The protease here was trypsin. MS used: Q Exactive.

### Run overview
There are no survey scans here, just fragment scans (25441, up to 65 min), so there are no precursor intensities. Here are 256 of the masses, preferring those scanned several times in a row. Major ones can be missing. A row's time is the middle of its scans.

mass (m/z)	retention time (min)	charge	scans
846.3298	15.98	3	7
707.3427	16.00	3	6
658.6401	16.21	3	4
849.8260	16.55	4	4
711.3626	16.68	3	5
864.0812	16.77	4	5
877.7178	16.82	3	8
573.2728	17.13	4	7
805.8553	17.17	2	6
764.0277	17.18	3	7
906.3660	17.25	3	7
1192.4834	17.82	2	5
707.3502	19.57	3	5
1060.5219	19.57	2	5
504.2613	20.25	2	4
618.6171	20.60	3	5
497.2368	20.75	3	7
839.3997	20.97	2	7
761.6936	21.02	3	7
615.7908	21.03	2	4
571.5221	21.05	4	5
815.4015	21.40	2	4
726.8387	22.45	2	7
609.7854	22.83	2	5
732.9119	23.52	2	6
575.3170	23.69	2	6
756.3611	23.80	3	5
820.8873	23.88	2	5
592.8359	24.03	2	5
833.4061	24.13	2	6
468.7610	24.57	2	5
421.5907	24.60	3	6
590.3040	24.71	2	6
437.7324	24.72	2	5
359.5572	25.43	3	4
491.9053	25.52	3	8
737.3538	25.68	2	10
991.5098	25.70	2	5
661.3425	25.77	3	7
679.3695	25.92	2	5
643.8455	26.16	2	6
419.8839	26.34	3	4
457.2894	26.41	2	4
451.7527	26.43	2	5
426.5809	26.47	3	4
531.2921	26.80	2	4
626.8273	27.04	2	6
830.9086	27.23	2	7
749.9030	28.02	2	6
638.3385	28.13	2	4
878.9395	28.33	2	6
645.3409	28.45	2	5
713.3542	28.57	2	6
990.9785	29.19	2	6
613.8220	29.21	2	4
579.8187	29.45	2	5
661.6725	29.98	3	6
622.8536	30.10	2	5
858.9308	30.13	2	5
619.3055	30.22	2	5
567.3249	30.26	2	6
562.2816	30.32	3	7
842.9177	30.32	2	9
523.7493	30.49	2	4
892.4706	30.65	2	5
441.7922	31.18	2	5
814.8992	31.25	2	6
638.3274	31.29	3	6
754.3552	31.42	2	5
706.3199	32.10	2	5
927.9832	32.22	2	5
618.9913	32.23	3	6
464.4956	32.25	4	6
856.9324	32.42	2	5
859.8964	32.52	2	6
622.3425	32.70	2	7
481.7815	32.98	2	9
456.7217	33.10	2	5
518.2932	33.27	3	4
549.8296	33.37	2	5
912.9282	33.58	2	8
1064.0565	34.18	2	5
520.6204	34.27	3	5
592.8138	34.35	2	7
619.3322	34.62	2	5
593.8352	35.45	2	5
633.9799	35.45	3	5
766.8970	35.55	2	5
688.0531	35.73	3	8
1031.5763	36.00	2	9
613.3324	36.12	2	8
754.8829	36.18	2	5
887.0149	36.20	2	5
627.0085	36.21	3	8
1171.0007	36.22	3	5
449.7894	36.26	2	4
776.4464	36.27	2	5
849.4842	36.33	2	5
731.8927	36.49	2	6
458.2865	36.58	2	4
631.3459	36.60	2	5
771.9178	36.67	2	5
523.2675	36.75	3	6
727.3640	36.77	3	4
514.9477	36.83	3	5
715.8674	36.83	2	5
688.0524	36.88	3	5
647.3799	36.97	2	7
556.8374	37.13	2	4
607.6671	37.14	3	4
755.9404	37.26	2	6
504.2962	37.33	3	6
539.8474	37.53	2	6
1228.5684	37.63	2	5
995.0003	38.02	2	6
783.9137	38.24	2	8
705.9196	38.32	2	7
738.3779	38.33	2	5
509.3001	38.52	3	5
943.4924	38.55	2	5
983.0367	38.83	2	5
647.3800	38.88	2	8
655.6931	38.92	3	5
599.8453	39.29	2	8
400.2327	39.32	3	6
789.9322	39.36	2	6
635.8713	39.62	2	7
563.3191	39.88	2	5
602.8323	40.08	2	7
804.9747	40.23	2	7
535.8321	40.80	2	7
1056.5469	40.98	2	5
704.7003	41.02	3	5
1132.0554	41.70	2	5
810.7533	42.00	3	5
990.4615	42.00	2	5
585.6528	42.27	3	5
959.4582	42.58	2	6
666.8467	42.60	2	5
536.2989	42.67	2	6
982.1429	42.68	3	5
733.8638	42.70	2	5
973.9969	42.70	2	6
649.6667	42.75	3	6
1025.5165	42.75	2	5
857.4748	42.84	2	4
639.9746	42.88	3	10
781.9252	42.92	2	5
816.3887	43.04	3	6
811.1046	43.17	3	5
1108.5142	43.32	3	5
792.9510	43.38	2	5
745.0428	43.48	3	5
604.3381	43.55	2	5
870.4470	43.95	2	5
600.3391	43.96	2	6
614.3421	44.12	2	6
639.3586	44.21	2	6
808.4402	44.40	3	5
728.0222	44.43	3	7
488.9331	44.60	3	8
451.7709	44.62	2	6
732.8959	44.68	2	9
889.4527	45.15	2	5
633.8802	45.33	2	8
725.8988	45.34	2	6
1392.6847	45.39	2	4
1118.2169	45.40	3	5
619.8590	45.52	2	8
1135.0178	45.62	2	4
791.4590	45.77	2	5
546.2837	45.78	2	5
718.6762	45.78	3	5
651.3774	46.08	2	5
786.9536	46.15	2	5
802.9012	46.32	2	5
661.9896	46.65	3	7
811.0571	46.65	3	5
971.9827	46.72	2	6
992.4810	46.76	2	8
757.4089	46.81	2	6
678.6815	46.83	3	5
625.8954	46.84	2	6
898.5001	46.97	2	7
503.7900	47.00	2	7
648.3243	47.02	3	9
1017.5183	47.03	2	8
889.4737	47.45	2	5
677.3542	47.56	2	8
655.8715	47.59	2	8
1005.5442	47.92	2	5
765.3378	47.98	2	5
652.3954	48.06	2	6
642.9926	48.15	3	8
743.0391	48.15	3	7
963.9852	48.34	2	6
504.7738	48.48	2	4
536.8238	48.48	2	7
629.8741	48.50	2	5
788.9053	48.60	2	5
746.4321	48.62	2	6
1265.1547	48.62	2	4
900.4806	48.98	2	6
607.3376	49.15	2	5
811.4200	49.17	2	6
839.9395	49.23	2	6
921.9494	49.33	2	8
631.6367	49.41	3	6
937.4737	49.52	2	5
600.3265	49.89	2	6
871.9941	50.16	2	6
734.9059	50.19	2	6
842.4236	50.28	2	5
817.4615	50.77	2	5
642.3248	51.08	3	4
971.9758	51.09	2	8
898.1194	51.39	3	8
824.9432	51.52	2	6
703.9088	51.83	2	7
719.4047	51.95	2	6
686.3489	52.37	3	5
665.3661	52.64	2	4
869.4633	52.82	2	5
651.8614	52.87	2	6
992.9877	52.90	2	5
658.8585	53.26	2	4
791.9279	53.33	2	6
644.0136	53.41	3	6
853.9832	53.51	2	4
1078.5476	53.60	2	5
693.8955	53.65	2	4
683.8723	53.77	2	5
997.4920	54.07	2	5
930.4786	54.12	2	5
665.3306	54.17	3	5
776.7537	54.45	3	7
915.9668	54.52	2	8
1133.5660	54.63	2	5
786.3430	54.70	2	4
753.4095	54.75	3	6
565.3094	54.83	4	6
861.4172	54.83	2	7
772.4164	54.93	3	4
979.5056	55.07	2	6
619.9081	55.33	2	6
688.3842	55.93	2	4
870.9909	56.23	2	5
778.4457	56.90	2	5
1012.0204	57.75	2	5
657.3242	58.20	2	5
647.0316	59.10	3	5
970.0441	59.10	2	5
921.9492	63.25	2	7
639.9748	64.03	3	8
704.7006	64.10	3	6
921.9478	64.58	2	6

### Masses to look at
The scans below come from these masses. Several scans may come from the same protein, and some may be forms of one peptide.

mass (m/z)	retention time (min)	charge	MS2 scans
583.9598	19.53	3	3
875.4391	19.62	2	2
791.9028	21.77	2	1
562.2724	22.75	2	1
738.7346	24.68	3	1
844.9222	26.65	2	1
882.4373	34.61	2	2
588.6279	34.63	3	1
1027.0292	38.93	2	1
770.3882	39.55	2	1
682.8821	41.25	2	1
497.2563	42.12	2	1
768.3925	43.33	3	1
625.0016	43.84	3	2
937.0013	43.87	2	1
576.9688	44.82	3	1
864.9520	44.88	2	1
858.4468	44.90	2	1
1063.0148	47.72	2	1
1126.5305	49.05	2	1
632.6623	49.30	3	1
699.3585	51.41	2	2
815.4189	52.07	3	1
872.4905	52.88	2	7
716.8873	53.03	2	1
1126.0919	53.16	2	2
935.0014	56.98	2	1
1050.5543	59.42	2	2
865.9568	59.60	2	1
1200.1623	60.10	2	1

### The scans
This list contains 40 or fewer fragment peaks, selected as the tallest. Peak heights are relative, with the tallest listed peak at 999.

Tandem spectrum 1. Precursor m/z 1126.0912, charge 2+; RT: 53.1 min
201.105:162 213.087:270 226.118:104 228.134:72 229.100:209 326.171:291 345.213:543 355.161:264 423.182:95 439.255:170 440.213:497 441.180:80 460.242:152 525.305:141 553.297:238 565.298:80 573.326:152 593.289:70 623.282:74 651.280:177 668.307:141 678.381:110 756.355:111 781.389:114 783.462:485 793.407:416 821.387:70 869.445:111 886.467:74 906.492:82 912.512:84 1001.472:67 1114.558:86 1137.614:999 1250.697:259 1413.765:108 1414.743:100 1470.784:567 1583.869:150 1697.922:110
Fragment matches:
201.105	a2
213.087	internal-PD
226.118	internal-PQ
228.134	internal-LN
229.100	b2
326.171	internal-PDL
345.213	y3
355.161	internal-PQE
439.255	internal-PILD
440.213	internal-PDLN
441.180	b4
460.242	y4
553.297	internal-PDLNI
565.298	internal-PQEPI
573.326	y5
651.280	b6-NH3
668.307	b6
678.381	internal-PQEPIL
781.389	b7
783.462	y7
821.387	b8-NH3
912.512	y8
1001.472	b9
1114.558	b10
1137.614	y10
1250.697	y11
1413.765	y12
1470.784	y13
1583.869	y14
1697.922	y15
Ranking:
  PMPDLNIGYLPQEPILDPTK (confidence 99%)

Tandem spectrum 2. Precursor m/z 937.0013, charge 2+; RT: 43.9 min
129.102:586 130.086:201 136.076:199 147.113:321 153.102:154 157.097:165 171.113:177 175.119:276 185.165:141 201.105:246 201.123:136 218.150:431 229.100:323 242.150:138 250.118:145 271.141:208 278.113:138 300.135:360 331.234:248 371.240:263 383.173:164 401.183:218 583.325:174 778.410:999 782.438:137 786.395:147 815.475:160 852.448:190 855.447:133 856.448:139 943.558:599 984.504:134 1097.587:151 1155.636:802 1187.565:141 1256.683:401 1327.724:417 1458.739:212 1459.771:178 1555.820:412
Fragment matches:
129.102	y1-H2O
130.086	y1-NH3
147.113	y1
153.102	b2-H2O
171.113	b2
201.105	internal-PM-CO
201.123	y2-NH3
218.150	y2
229.100	internal-PM
300.135	internal-PMA
331.234	y3
401.183	internal-PMAT
778.410	y14++
943.558	y8
1155.636	y10
1256.683	y11
1327.724	y12
1555.820	y14
Ranking:
  LGFPMATPDLRDEVLAK (confidence 99%)

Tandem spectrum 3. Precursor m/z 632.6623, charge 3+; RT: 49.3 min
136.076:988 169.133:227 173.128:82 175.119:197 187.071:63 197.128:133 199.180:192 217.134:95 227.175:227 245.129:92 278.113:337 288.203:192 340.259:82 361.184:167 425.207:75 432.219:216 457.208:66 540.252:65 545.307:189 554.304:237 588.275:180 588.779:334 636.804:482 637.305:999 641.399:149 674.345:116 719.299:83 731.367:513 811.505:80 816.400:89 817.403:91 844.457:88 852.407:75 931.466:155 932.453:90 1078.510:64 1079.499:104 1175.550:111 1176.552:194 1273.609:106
Fragment matches:
175.119	y1
361.184	y3
432.219	y4
545.307	y5
674.345	y6
731.367	y7
844.457	y8
852.407	b8
Ranking:
  KMLFGMGSLSLGELAGER (confidence 99%)

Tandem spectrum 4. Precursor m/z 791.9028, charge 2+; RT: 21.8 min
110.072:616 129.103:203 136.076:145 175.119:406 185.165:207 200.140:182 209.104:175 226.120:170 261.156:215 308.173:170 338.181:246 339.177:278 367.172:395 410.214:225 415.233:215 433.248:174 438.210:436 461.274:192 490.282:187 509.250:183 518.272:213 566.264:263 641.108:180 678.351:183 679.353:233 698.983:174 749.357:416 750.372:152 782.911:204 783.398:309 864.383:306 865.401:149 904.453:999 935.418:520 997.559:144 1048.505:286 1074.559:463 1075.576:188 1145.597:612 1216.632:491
Fragment matches:
110.072	immonium H
136.076	immonium Y
175.119	y1
200.140	a2
308.173	internal-IGH
338.181	y2
518.272	b5-NH3
678.351	y12++
749.357	y6
783.398	precursor-NH3++
864.383	y7
935.418	y8
1048.505	y9
Ranking:
  QVIGHLAN[+0.9840]ANPEYR (confidence 98%)

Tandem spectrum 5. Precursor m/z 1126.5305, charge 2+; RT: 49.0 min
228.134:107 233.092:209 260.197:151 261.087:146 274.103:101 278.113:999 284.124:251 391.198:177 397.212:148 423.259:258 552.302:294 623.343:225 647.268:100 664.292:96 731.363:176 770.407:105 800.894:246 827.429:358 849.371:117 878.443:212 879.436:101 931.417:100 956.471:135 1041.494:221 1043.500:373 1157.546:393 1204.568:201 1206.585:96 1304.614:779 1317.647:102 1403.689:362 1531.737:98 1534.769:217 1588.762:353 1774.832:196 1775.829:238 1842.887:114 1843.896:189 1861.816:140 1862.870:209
Fragment matches:
228.134	internal-NL
260.197	y2
261.087	b2-NH3
274.103	internal-SGE
278.113	b2
391.198	b3
423.259	y3
552.302	y4
623.343	y5
647.268	b6-NH3
664.292	b6
770.407	y6
827.429	y7
849.371	b8
956.471	y8
1043.500	y9
1157.546	y10
1304.614	y11
1403.689	y12
1531.737	y13
1588.762	y14
1774.832	y16
1775.829	y16 M+1
Ranking:
  YNLSGEGQVFNSEGFAEYLK (confidence 99%)

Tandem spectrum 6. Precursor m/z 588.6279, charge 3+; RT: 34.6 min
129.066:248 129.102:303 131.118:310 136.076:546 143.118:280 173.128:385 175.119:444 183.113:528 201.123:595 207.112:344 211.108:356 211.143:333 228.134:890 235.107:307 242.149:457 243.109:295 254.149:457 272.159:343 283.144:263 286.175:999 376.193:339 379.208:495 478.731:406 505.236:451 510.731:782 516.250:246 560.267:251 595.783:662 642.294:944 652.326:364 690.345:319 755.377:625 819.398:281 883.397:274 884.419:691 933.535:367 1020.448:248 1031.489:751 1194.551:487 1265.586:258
Fragment matches:
136.076	immonium Y
175.119	y1
211.108	b2-NH3
228.134	b2
254.149	internal-ASL-H2O
272.159	internal-ASL
516.250	y8++
755.377	y6
884.419	y7
1031.489	y8
1194.551	y9
1265.586	y10
Ranking:
  LNASLAYFEVHETNR (confidence 99%)

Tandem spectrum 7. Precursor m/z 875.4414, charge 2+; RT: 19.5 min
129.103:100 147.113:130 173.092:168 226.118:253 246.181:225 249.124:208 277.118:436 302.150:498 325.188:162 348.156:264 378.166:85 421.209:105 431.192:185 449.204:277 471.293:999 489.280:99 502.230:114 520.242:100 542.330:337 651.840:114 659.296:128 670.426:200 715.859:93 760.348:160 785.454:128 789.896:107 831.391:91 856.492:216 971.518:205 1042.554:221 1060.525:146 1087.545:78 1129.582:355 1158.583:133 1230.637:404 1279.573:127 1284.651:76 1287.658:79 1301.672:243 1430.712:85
Fragment matches:
129.103	y1-H2O
147.113	y1
173.092	b2
226.118	internal-PQ
246.181	y2
249.124	internal-TF
277.118	internal-FE
302.150	b3-H2O
325.188	internal-PQV
348.156	internal-FEA
378.166	internal-TFE
421.209	a4
431.192	b4-H2O
449.204	b4
471.293	y4
502.230	b5-H2O
520.242	b5
542.330	y5
670.426	y6
715.859	y14++
785.454	y7
856.492	y8
971.518	y9
1042.554	y10
1129.582	y11
1230.637	y12
1279.573	b13
1284.651	y13-NH3
1301.672	y13
1430.712	y14
Ranking:
  ATFEATSADADKAPQVK (confidence 90%)

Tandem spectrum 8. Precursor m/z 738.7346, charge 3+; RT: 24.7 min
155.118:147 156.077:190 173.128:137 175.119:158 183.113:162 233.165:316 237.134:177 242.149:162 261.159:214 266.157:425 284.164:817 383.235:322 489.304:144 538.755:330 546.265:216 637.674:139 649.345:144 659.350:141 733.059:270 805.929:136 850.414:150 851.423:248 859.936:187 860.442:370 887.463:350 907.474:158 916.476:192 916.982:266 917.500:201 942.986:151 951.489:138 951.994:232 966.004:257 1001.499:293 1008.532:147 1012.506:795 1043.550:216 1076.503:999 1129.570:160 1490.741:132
Fragment matches:
183.113	b2-NH3
383.235	y3
649.345	y11++
733.059	precursor-NH3+++
805.929	y14++
851.423	b15-NH3++
859.936	b15++
860.442	b15++ M+1
887.463	y15++
907.474	b16-H2O++
916.476	b16++
916.982	b16++ M+1
917.500	b8
942.986	y16-NH3++
951.489	y16++
951.994	y16++ M+1
966.004	b17++
1043.550	y18++
1129.570	b10-NH3
Ranking:
  KALQYVVDNDRDSLTIVHK (confidence 90%)

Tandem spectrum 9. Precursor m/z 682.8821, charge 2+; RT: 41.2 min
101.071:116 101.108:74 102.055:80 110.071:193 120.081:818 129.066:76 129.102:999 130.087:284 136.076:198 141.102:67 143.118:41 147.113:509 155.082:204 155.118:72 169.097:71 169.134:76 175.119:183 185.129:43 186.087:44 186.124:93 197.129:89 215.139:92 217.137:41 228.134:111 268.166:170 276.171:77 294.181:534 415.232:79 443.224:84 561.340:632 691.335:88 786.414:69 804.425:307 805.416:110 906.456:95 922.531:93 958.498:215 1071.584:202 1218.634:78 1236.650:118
Fragment matches: nothing assigned
Ranking: unassigned

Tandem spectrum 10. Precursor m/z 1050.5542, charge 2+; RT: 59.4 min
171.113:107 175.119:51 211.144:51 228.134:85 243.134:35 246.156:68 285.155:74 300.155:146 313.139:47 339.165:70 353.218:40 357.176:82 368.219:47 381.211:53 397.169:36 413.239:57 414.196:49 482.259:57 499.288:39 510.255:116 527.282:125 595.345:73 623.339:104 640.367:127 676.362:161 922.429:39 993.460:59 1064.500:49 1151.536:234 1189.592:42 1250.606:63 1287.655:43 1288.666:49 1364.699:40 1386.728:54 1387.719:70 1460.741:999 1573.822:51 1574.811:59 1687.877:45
Fragment matches:
171.113	b2
175.119	y1
211.144	internal-IP
228.134	internal-LN
243.134	internal-IE
246.156	y2
300.155	b3
339.165	internal-ELN-H2O
357.176	internal-ELN
413.239	b4
499.288	a5
510.255	b5-NH3
527.282	b5
623.339	b6-NH3
640.367	b6
676.362	y6
922.429	y8
993.460	y9
1064.500	y10
1151.536	y11
1250.606	y12
1460.741	y14
1573.822	y15
1687.877	y16
Ranking:
  GIELNIPLVSAAMDTVTEAR (confidence 99%)

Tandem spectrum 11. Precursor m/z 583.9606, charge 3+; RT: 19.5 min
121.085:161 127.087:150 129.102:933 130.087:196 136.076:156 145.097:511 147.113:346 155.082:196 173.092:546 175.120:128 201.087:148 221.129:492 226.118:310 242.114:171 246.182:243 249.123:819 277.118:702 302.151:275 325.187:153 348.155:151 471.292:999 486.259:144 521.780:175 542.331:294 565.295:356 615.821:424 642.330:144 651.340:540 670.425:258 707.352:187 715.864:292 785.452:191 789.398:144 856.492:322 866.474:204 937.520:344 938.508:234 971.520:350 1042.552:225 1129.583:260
Same neutral mass as scan 7, in a different charge state and at about the same time. The peaks in common include scan 7's y5, y6, y7, y8, y9, y10, y11 and y14++.
Fragment matches:
129.102	y1-H2O
130.087	y1-NH3
145.097	a2
147.113	y1
155.082	b2-H2O
173.092	b2
201.087	internal-EA
221.129	internal-TF-CO
226.118	internal-PQ
246.182	y2
249.123	internal-TF
277.118	internal-FE
302.151	b3-H2O
325.187	internal-PQV
348.155	internal-FEA
471.292	y4
486.259	y9++
521.780	y10++
542.331	y5
565.295	y11++
615.821	y12++
642.330	y13-H2O++
651.340	y13++
670.425	y6
707.352	y14-NH3++
715.864	y14++
785.452	y7
789.398	y15++
856.492	y8
971.520	y9
1042.552	y10
1129.583	y11
Ranking:
  ATFEATSADADKAPQVK (confidence 99%)

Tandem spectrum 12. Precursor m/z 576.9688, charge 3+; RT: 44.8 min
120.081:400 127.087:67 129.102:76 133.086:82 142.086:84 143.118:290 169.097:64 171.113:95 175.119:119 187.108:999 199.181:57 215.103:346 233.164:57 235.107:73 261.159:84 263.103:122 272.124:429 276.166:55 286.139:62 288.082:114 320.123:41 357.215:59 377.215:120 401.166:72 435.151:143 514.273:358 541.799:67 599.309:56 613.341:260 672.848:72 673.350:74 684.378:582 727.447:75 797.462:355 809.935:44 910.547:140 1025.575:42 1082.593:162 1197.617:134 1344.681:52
Fragment matches:
120.081	immonium F
143.118	internal-GI-CO
171.113	internal-GI
175.119	y1
187.108	a2
215.103	b2
233.164	internal-IF-CO
235.107	internal-FD-CO
261.159	internal-IF
263.103	internal-FD
272.124	b3
276.166	y2
286.139	internal-GDL
288.082	internal-DGD
320.123	internal-FDG
377.215	y3
401.166	internal-DGDL
435.151	internal-FDGD
514.273	y4
541.799	y10++
599.309	y11++
613.341	y5
672.848	y12++
673.350	y12++ M+1
684.378	y6
797.462	y7
910.547	y8
1025.575	y9
1082.593	y10
1197.617	y11
1344.681	y12
Ranking:
  DVGIFDGDLLAVHTTR (confidence 99%)

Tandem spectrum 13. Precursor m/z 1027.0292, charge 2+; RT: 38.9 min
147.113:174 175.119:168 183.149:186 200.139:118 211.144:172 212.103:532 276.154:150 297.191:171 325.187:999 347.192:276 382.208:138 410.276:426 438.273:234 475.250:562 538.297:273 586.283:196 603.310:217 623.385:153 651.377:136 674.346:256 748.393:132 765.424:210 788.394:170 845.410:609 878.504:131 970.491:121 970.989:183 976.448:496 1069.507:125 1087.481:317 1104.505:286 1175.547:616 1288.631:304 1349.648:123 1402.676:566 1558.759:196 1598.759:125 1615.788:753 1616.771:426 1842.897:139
Fragment matches:
147.113	y1
183.149	a2
211.144	b2
212.103	internal-PN
276.154	y2
297.191	a3
325.187	b3
347.192	y3
382.208	internal-PNIG
410.276	a4
438.273	b4
475.250	y5
538.297	internal-PNIGGV
586.283	y6-NH3
603.310	y6
623.385	a7
651.377	b7
674.346	y7
748.393	b8-NH3
765.424	b8
788.394	y8
845.410	y9
878.504	b9
970.491	y20++
970.989	y20++ M+1
976.448	y10
1087.481	y11-NH3
1104.505	y11
1175.547	y12
1288.631	y13
1402.676	y14
1558.759	y16
1598.759	y17-NH3
1615.788	y17
1842.897	y19
Ranking:
  LPNIGGVNLAQMGNAQGAAEK (confidence 99%)

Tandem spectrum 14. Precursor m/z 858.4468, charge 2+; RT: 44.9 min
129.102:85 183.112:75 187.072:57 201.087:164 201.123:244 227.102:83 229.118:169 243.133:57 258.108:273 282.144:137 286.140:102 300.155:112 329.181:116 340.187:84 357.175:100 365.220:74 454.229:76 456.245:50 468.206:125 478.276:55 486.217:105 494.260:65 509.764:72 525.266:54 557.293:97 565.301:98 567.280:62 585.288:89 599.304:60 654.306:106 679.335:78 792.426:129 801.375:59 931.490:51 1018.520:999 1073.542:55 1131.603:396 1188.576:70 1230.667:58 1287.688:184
Fragment matches:
129.102	y1-H2O
187.072	internal-EG
201.087	internal-AE
201.123	a2
229.118	b2
243.133	internal-E[+14.0157]V
258.108	internal-AEG
282.144	b3-H2O
286.140	internal-EGV
300.155	b3
340.187	internal-PE[+14.0157]V
357.175	internal-E[+14.0157]VN
365.220	y3
454.229	internal-PE[+14.0157]VN
468.206	b5-H2O
486.217	b5
494.260	y4
509.764	y9++
525.266	internal-PE[+14.0157]VNA
557.293	a6
565.301	y5
567.280	b6-H2O
585.288	b6
654.306	internal-PE[+14.0157]VNAE
679.335	y6
1018.520	y9
1131.603	y10
1230.667	y11
1287.688	y12
Ranking:
  EVAEGVLPE[+14.0157]VNAEFAK (confidence 55%)

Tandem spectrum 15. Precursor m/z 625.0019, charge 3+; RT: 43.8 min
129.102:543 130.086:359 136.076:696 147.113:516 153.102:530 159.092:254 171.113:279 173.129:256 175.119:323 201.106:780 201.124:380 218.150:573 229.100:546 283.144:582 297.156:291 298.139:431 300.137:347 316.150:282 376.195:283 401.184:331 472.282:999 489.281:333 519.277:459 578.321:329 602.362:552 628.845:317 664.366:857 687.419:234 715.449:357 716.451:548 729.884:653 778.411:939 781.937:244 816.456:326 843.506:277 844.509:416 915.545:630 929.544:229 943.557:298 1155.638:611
Same neutral mass as scan 2, at another charge and at about the same time. Shared peaks include scan 2's b2, y1, y2, y8, y10 and y14++.
Fragment matches:
129.102	y1-H2O
130.086	y1-NH3
147.113	y1
153.102	b2-H2O
171.113	b2
201.106	internal-PM-CO
201.124	y2-NH3
218.150	y2
229.100	internal-PM
300.137	internal-PMA
401.184	internal-PMAT
472.282	y8++
519.277	y14+++
578.321	y10++
628.845	y11++
664.366	y12++
729.884	y13++
778.411	y14++
943.557	y8
1155.638	y10
Ranking:
  LGFPMATPDLRDEVLAK (confidence 99%)

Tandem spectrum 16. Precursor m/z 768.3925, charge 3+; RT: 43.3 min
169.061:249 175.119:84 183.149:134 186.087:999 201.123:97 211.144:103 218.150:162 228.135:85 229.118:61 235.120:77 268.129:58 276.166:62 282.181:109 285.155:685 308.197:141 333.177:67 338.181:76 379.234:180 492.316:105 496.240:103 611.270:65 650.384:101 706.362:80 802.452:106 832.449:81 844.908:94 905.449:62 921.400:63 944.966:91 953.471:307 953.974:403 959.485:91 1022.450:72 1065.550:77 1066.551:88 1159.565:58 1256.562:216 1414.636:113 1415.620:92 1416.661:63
Fragment matches:
169.061	b2-NH3
183.149	internal-LP-CO
186.087	b2
201.123	y2-NH3
211.144	internal-LP
218.150	y2
228.135	internal-QV
235.120	internal-PH
268.129	b3-NH3
282.181	internal-PIA
285.155	b3
308.197	internal-LPP
333.177	y3
379.234	internal-PPIA
492.316	internal-PPIAL
496.240	y4
611.270	y5
921.400	y7
944.966	y17-NH3++
953.471	y17++
953.974	y17++ M+1
1022.450	y8
1256.562	y10
1414.636	y12
Ranking:
  GQVLPPIALGTPHTFYDYDAK (confidence 99%)

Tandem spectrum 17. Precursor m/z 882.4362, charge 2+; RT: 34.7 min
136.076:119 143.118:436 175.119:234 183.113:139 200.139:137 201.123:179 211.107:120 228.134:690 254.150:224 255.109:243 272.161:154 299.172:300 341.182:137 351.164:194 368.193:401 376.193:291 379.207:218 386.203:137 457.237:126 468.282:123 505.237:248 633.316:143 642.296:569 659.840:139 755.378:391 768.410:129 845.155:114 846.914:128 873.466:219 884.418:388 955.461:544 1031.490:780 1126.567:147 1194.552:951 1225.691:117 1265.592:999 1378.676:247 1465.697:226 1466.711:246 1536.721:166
Same neutral mass as scan 6, in a different charge state and at about the same time. Shared peaks include that scan's b2, y1, y6, y7, y8, y9 and y10.
Fragment matches:
136.076	immonium Y
175.119	y1
183.113	internal-SL-H2O
200.139	a2
201.123	internal-SL
211.107	b2-NH3
228.134	b2
254.150	internal-ASL-H2O
272.161	internal-ASL
299.172	b3
368.193	b4-H2O
386.203	b4
755.378	y6
884.418	y7
1031.490	y8
1194.552	y9
1265.592	y10
1378.676	y11
1465.697	y12
1466.711	y12 M+1
Ranking:
  LNASLAYFEVHETNR (confidence 99%)

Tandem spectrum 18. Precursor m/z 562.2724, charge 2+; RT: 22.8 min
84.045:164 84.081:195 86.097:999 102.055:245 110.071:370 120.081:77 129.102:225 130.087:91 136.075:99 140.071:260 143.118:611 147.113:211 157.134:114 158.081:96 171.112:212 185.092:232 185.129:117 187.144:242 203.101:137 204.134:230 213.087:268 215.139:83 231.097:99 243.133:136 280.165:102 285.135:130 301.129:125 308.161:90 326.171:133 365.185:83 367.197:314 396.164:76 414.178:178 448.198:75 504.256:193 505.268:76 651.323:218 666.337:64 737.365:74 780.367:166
Fragment matches:
84.045	immonium E-H2O
84.081	immonium K-NH3
86.097	immonium L/I
102.055	a1
110.071	immonium H
120.081	immonium F
129.102	y1-H2O
130.087	y1-NH3
136.075	immonium Y
147.113	y1
187.144	internal-TL-CO
203.101	a2
204.134	y2
213.087	b2-H2O
215.139	internal-TL
231.097	b2
243.133	internal-LE
285.135	internal-FH
301.129	internal-HY
367.197	y3
396.164	internal-EFH-H2O
414.178	internal-EFH
448.198	internal-FHY
504.256	y4
651.323	y5
780.367	y6
Ranking:
  ETLEFHYGK (confidence 99%)

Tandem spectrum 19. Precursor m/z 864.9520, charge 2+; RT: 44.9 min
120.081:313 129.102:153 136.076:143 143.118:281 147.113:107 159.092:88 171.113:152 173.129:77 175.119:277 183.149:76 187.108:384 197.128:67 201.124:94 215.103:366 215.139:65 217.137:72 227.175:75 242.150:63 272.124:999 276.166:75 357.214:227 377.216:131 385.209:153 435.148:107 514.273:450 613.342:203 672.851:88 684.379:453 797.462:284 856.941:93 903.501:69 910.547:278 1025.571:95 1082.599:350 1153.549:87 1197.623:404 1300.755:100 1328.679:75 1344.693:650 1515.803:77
The same neutral mass as scan 12, in a different charge state and at about the same time. The peaks in common include that scan's y6, y7, y8, y9, y10, y11, y12 and y12++.
Fragment matches:
120.081	immonium F
143.118	internal-GI-CO
171.113	internal-GI
175.119	y1
187.108	a2
215.103	b2
227.175	internal-LL
272.124	b3
276.166	y2
357.214	a4
377.216	y3
385.209	b4
435.148	internal-FDGD
514.273	y4
613.342	y5
672.851	y12++
684.379	y6
797.462	y7
910.547	y8
1025.571	y9
1082.599	y10
1197.623	y11
1344.693	y12
Ranking:
  DVGIFDGDLLAVHTTR (confidence 99%)

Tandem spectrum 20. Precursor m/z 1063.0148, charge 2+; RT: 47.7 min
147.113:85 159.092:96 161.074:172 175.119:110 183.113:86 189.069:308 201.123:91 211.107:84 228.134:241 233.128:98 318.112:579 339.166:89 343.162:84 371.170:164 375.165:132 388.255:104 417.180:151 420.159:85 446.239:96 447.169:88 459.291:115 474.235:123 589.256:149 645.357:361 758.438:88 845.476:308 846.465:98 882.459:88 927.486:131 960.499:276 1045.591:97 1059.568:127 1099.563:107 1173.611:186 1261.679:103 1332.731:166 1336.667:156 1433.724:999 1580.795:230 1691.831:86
Fragment matches:
147.113	y1
161.074	a2
183.113	internal-SI-H2O
189.069	b2
201.123	internal-SI
228.134	internal-VQ
318.112	b3
375.165	internal-PYN
388.255	y4
417.180	b4
459.291	y5
474.235	internal-PYNV
645.357	y7
758.438	y8
845.476	y9
960.499	y10
1059.568	y11
1173.611	y12
1336.667	y13
1433.724	y14
1580.795	y15
1691.831	y16-NH3
Ranking:
  GMEVQFPYNVDSIGEAGALK (confidence 99%)

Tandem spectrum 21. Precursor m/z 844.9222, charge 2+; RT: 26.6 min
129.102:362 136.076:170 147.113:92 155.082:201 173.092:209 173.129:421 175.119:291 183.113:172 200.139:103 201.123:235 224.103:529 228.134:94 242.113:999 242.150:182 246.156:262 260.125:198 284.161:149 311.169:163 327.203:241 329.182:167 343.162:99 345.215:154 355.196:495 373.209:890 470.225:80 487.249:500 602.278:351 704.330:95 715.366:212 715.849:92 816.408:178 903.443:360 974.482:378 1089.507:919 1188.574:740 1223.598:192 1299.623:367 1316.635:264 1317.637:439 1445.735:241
Fragment matches:
129.102	y1-H2O
147.113	y1
155.082	b2-H2O
173.092	b2
173.129	internal-SI-CO
183.113	internal-SI-H2O
200.139	internal-QV-CO
201.123	internal-SI
228.134	internal-QV
242.113	b3-H2O
242.150	internal-IQ
260.125	b3
311.169	internal-SIQ-H2O
329.182	internal-SIQ
343.162	internal-QVD
345.215	a4
355.196	b4-H2O
373.209	b4
470.225	y4-NH3
487.249	y4
602.278	y5
715.366	b7
816.408	y7
903.443	y8
974.482	b10
1089.507	y10
1188.574	y11
1316.635	b13
Ranking:
  ATSIQVDASTLDNPEK (confidence 99%)

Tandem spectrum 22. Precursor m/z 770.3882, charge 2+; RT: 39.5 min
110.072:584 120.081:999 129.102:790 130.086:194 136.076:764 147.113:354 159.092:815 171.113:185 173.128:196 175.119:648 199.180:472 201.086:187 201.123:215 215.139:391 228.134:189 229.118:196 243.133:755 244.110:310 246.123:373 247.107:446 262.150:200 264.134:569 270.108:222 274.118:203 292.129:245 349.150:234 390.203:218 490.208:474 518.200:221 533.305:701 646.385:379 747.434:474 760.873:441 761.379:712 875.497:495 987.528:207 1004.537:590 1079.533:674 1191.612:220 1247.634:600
Fragment matches:
120.081	immonium F
136.076	immonium Y
175.119	y1
215.139	a2
243.133	b2
390.203	b3
761.379	precursor-H2O++
1079.533	y9
Ranking:
  IEFAPEISESVYR (confidence 80%)
  GISDYEGTAKDKQK (confidence 5%)
More than one sequence is compatible with the scan.

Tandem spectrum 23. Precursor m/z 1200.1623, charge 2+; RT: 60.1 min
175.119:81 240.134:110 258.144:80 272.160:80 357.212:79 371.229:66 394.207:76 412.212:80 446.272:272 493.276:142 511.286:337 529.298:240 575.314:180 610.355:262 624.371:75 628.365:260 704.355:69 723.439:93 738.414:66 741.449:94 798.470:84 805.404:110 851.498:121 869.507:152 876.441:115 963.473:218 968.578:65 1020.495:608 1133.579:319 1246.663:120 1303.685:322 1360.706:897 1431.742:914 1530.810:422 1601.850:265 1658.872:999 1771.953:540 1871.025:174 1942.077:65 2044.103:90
Fragment matches:
175.119	y1
240.134	b3-H2O
258.144	b3
272.160	internal-VTA
357.212	b4
371.229	internal-VTAV
446.272	y4
511.286	b6-H2O
529.298	b6
575.314	y5
610.355	b7-H2O
628.365	b7
704.355	y6
723.439	b8-H2O
741.449	b8
798.470	b9
805.404	y7
851.498	b10-H2O
869.507	b10
876.441	y8
963.473	y9
968.578	b11
1020.495	y10
1133.579	y11
1246.663	y12
1303.685	y13
1360.706	y14
1431.742	y15
1530.810	y16
1601.850	y17
1658.872	y18
1771.953	y19
1871.025	y20
Ranking:
  GSIVTAVIGAVAGGLLGSATEEGLTR (confidence 99%)

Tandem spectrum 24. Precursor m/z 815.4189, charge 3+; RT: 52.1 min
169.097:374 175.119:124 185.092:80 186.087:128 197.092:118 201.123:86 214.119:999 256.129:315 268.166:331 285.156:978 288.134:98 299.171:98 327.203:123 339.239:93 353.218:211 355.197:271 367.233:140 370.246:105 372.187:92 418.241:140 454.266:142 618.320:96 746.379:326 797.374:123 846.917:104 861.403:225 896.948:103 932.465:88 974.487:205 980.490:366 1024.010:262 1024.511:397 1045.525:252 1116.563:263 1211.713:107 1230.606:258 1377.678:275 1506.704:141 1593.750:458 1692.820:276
Fragment matches:
169.097	internal-PA
175.119	y1
185.092	internal-SP
186.087	internal-NA
197.092	b2-NH3
201.123	internal-IS
214.119	b2
256.129	internal-SPA
268.166	internal-PAV
285.156	b3
299.171	internal-NAI
355.197	internal-SPAV
367.233	internal-PAVV
418.241	y3
454.266	internal-PAVVS
618.320	y5
746.379	y6
797.374	y14++
846.917	y15++
861.403	y7
974.487	y8
980.490	y18++
1024.010	y19++
1024.511	y19++ M+1
1045.525	y9
1506.704	y13
1593.750	y14
1692.820	y15
Ranking:
  VNAISPAVVSAFNEALDQAEKDR (confidence 99%)

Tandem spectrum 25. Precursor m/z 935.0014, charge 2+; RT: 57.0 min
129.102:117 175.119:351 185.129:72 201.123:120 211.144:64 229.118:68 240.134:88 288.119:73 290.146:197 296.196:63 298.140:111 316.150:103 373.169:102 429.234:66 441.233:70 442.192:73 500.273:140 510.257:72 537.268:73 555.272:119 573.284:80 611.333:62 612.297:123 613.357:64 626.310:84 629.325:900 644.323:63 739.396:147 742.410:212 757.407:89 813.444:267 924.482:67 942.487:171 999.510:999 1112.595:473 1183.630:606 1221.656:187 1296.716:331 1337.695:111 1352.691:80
Fragment matches:
175.119	y1
185.129	internal-LA
201.123	internal-SI
211.144	internal-IP
229.118	internal-ID
240.134	b3-H2O
290.146	y2
298.140	internal-SID-H2O
316.150	internal-SID
373.169	b4
429.234	internal-IDSL
442.192	b5-H2O
555.272	b6-H2O
573.284	b6
612.297	y5-NH3
629.325	y5
739.396	b8-H2O
742.410	y6
757.407	b8
813.444	y7
924.482	y8-H2O
942.487	y8
999.510	y9
1112.595	y10
1183.630	y11
1296.716	y12
Ranking:
  GSIDSLLALGEAIPLEDR (confidence 99%)

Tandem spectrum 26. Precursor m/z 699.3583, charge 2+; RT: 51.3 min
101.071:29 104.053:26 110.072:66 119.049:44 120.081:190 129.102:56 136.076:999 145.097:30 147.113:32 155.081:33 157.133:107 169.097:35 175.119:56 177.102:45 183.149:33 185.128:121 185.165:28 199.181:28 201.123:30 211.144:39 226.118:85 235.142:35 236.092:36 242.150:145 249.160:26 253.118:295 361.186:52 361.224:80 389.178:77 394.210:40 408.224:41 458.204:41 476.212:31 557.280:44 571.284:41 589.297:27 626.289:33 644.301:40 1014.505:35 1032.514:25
Fragment matches:
120.081	immonium F
136.076	immonium Y
155.081	internal-PG
157.133	a2
169.097	internal-PA
185.128	b2
201.123	internal-SI
226.118	internal-APG
242.150	b3
253.118	y2
394.210	internal-PAPGA
476.212	internal-PGAYS
589.297	internal-PGAYSI
1014.505	b11-H2O
1032.514	b11
Ranking:
  ALGFPAPGAYSIYA (confidence 60%)

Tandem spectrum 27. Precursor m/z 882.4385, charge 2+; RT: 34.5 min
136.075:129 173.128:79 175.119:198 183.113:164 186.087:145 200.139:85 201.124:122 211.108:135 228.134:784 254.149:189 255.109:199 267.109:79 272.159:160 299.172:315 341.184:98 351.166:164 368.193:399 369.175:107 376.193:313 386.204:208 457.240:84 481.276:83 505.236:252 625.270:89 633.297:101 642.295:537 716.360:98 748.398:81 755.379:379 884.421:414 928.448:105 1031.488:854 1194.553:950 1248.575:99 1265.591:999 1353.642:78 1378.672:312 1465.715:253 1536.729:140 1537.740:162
Same neutral mass as scan 6, in a different charge state and at about the same time. Recurring here: scan 6's b2, y1, y6, y7, y8, y9 and y10.
Fragment matches:
136.075	immonium Y
173.128	internal-SL-CO
175.119	y1
183.113	internal-SL-H2O
186.087	internal-NA
200.139	a2
201.124	internal-SL
211.108	b2-NH3
228.134	b2
254.149	internal-ASL-H2O
267.109	internal-HE
272.159	internal-ASL
299.172	b3
368.193	b4-H2O
369.175	b4-NH3
386.204	b4
481.276	b5-H2O
633.297	y10++
716.360	b7-NH3
755.379	y6
884.421	y7
1031.488	y8
1194.553	y9
1265.591	y10
1378.672	y11
1465.715	y12
1536.729	y13
1537.740	y13 M+1
Ranking:
  LNASLAYFEVHETNR (confidence 99%)

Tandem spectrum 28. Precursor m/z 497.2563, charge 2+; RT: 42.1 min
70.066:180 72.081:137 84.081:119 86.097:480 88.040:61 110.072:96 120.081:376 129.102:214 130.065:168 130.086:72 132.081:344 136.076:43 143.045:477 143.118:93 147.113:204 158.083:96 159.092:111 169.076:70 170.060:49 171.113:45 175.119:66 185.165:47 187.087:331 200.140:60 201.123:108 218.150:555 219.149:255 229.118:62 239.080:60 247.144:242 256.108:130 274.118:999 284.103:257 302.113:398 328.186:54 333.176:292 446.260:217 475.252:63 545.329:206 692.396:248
Fragment matches:
72.081	immonium V
84.081	immonium K-NH3
86.097	immonium L/I
88.040	a1
120.081	immonium F
129.102	y1-H2O
130.086	y1-NH3
147.113	y1
159.092	immonium W
200.140	y2-H2O
201.123	y2-NH3
218.150	y2
219.149	internal-FV-CO
229.118	internal-ID
247.144	internal-FV
274.118	a2
284.103	b2-H2O
302.113	b2
328.186	internal-VID
333.176	y3
446.260	y4
475.252	internal-FVID
545.329	y5
692.396	y6
Ranking:
  DWFVIDAK (confidence 99%)

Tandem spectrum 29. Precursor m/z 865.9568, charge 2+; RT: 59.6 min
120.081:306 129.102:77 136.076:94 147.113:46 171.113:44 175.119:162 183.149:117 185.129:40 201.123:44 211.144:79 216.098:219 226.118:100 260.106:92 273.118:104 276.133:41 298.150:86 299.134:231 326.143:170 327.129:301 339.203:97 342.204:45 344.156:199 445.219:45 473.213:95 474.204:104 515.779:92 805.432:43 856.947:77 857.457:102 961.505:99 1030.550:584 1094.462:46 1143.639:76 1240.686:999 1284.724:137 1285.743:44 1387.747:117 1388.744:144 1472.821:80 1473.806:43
Fragment matches:
120.081	immonium F
175.119	y1
183.149	internal-PL-CO
211.144	internal-PL
216.098	b2
226.118	internal-PQ
273.118	b3
276.133	internal-GAF
326.143	b4-H2O
327.129	b4-NH3
339.203	internal-LPQ
344.156	b4
473.213	b5-H2O
515.779	y8++
805.432	y6
856.947	precursor-H2O++
1030.550	y8
1143.639	y9
1240.686	y10
1387.747	y11
1388.744	y11 M+1
Ranking:
  QSGAFPLPQLMSWLR (confidence 99%)

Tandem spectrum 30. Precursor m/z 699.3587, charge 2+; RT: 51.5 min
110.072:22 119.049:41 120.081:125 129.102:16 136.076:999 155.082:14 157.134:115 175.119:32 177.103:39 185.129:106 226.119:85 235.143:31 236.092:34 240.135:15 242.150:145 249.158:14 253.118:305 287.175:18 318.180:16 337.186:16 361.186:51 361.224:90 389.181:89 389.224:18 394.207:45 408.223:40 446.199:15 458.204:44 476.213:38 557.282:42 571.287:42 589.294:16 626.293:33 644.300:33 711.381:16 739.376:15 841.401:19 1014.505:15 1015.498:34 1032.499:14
Fragment matches:
120.081	immonium F
136.076	immonium Y
155.082	internal-PG
157.134	a2
185.129	b2
226.119	internal-APG
242.150	b3
253.118	y2
318.180	internal-LGF
389.181	internal-PGAY
394.207	internal-PAPGA
476.213	internal-PGAYS
589.294	internal-PGAYSI
711.381	b8
841.401	y8
1014.505	b11-H2O
1032.499	b11
Ranking:
  ALGFPAPGAYSIYA (confidence 99%)

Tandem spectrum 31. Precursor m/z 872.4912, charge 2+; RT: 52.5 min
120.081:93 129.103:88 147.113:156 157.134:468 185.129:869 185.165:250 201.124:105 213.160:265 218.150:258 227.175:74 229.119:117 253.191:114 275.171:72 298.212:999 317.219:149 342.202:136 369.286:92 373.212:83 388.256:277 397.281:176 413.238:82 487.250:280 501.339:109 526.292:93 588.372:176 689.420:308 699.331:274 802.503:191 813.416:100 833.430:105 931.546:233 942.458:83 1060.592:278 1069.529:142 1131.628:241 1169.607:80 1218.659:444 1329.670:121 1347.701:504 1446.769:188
Fragment matches:
129.103	y1-H2O
147.113	y1
157.134	a2
185.129	b2
185.165	internal-LV-CO
201.124	y2-NH3
213.160	internal-LV
218.150	y2
227.175	internal-IL
229.119	internal-VE
298.212	b3
317.219	y3
342.202	internal-LVE
369.286	a4
388.256	y4
397.281	b4
501.339	y5
588.372	y6
689.420	y7
802.503	y8
931.546	y9
1060.592	y10
1131.628	y11
1218.659	y12
1347.701	y13
1446.769	y14
Ranking:
  AILVESAEELTSLAVAK (confidence 99%)

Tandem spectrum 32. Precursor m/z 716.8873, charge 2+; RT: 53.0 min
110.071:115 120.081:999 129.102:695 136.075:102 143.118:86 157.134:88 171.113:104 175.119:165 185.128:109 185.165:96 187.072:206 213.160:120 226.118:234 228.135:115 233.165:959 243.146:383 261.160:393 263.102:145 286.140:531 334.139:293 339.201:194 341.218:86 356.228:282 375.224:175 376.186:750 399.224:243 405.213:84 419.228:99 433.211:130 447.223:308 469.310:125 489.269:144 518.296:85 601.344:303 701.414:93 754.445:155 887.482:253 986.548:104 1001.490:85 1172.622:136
Fragment matches:
120.081	immonium F
143.118	internal-AV-CO
171.113	internal-AV
185.165	internal-VL-CO
187.072	internal-DA
213.160	internal-VL
228.135	internal-LN
233.165	a2
243.146	b2-H2O
261.160	b2
263.102	internal-FD
286.140	internal-DAV
334.139	internal-FDA
356.228	internal-LNK
375.224	y3
376.186	b3
399.224	internal-GEVL
419.228	a4
433.211	internal-FDAV
447.223	b4
469.310	internal-LNKI
489.269	y4
701.414	y6
887.482	y8
986.548	y9
1172.622	y11
Ranking:
  LFDAVGEVLNKID (confidence 99%)

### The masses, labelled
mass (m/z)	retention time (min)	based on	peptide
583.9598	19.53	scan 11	ATFEATSADADKAPQVK
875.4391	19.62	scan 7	ATFEATSADADKAPQVK
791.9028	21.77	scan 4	QVIGHLAN[+0.9840]ANPEYR
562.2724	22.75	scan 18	ETLEFHYGK
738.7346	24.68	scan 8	KALQYVVDNDRDSLTIVHK
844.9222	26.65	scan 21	ATSIQVDASTLDNPEK
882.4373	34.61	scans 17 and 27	LNASLAYFEVHETNR
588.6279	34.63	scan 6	LNASLAYFEVHETNR
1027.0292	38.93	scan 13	LPNIGGVNLAQMGNAQGAAEK
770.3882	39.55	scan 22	IEFAPEISESVYR (uncertain)
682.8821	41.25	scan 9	unlabelled
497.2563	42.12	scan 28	DWFVIDAK
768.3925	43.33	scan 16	GQVLPPIALGTPHTFYDYDAK
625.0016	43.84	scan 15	LGFPMATPDLRDEVLAK
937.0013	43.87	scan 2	LGFPMATPDLRDEVLAK
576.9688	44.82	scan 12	DVGIFDGDLLAVHTTR
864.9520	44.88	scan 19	DVGIFDGDLLAVHTTR
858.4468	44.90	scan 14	EVAEGVLPE[+14.0157]VNAEFAK (uncertain)
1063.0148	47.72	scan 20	GMEVQFPYNVDSIGEAGALK
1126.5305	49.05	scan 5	YNLSGEGQVFNSEGFAEYLK
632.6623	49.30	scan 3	KMLFGMGSLSLGELAGER
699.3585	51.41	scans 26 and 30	ALGFPAPGAYSIYA
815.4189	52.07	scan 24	VNAISPAVVSAFNEALDQAEKDR
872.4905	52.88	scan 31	AILVESAEELTSLAVAK
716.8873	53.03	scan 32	LFDAVGEVLNKID
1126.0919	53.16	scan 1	PMPDLNIGYLPQEPILDPTK
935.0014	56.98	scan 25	GSIDSLLALGEAIPLEDR
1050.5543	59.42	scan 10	GIELNIPLVSAAMDTVTEAR
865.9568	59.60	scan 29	QSGAFPLPQLMSWLR
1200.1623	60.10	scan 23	GSIVTAVIGAVAGGLLGSATEEGLTR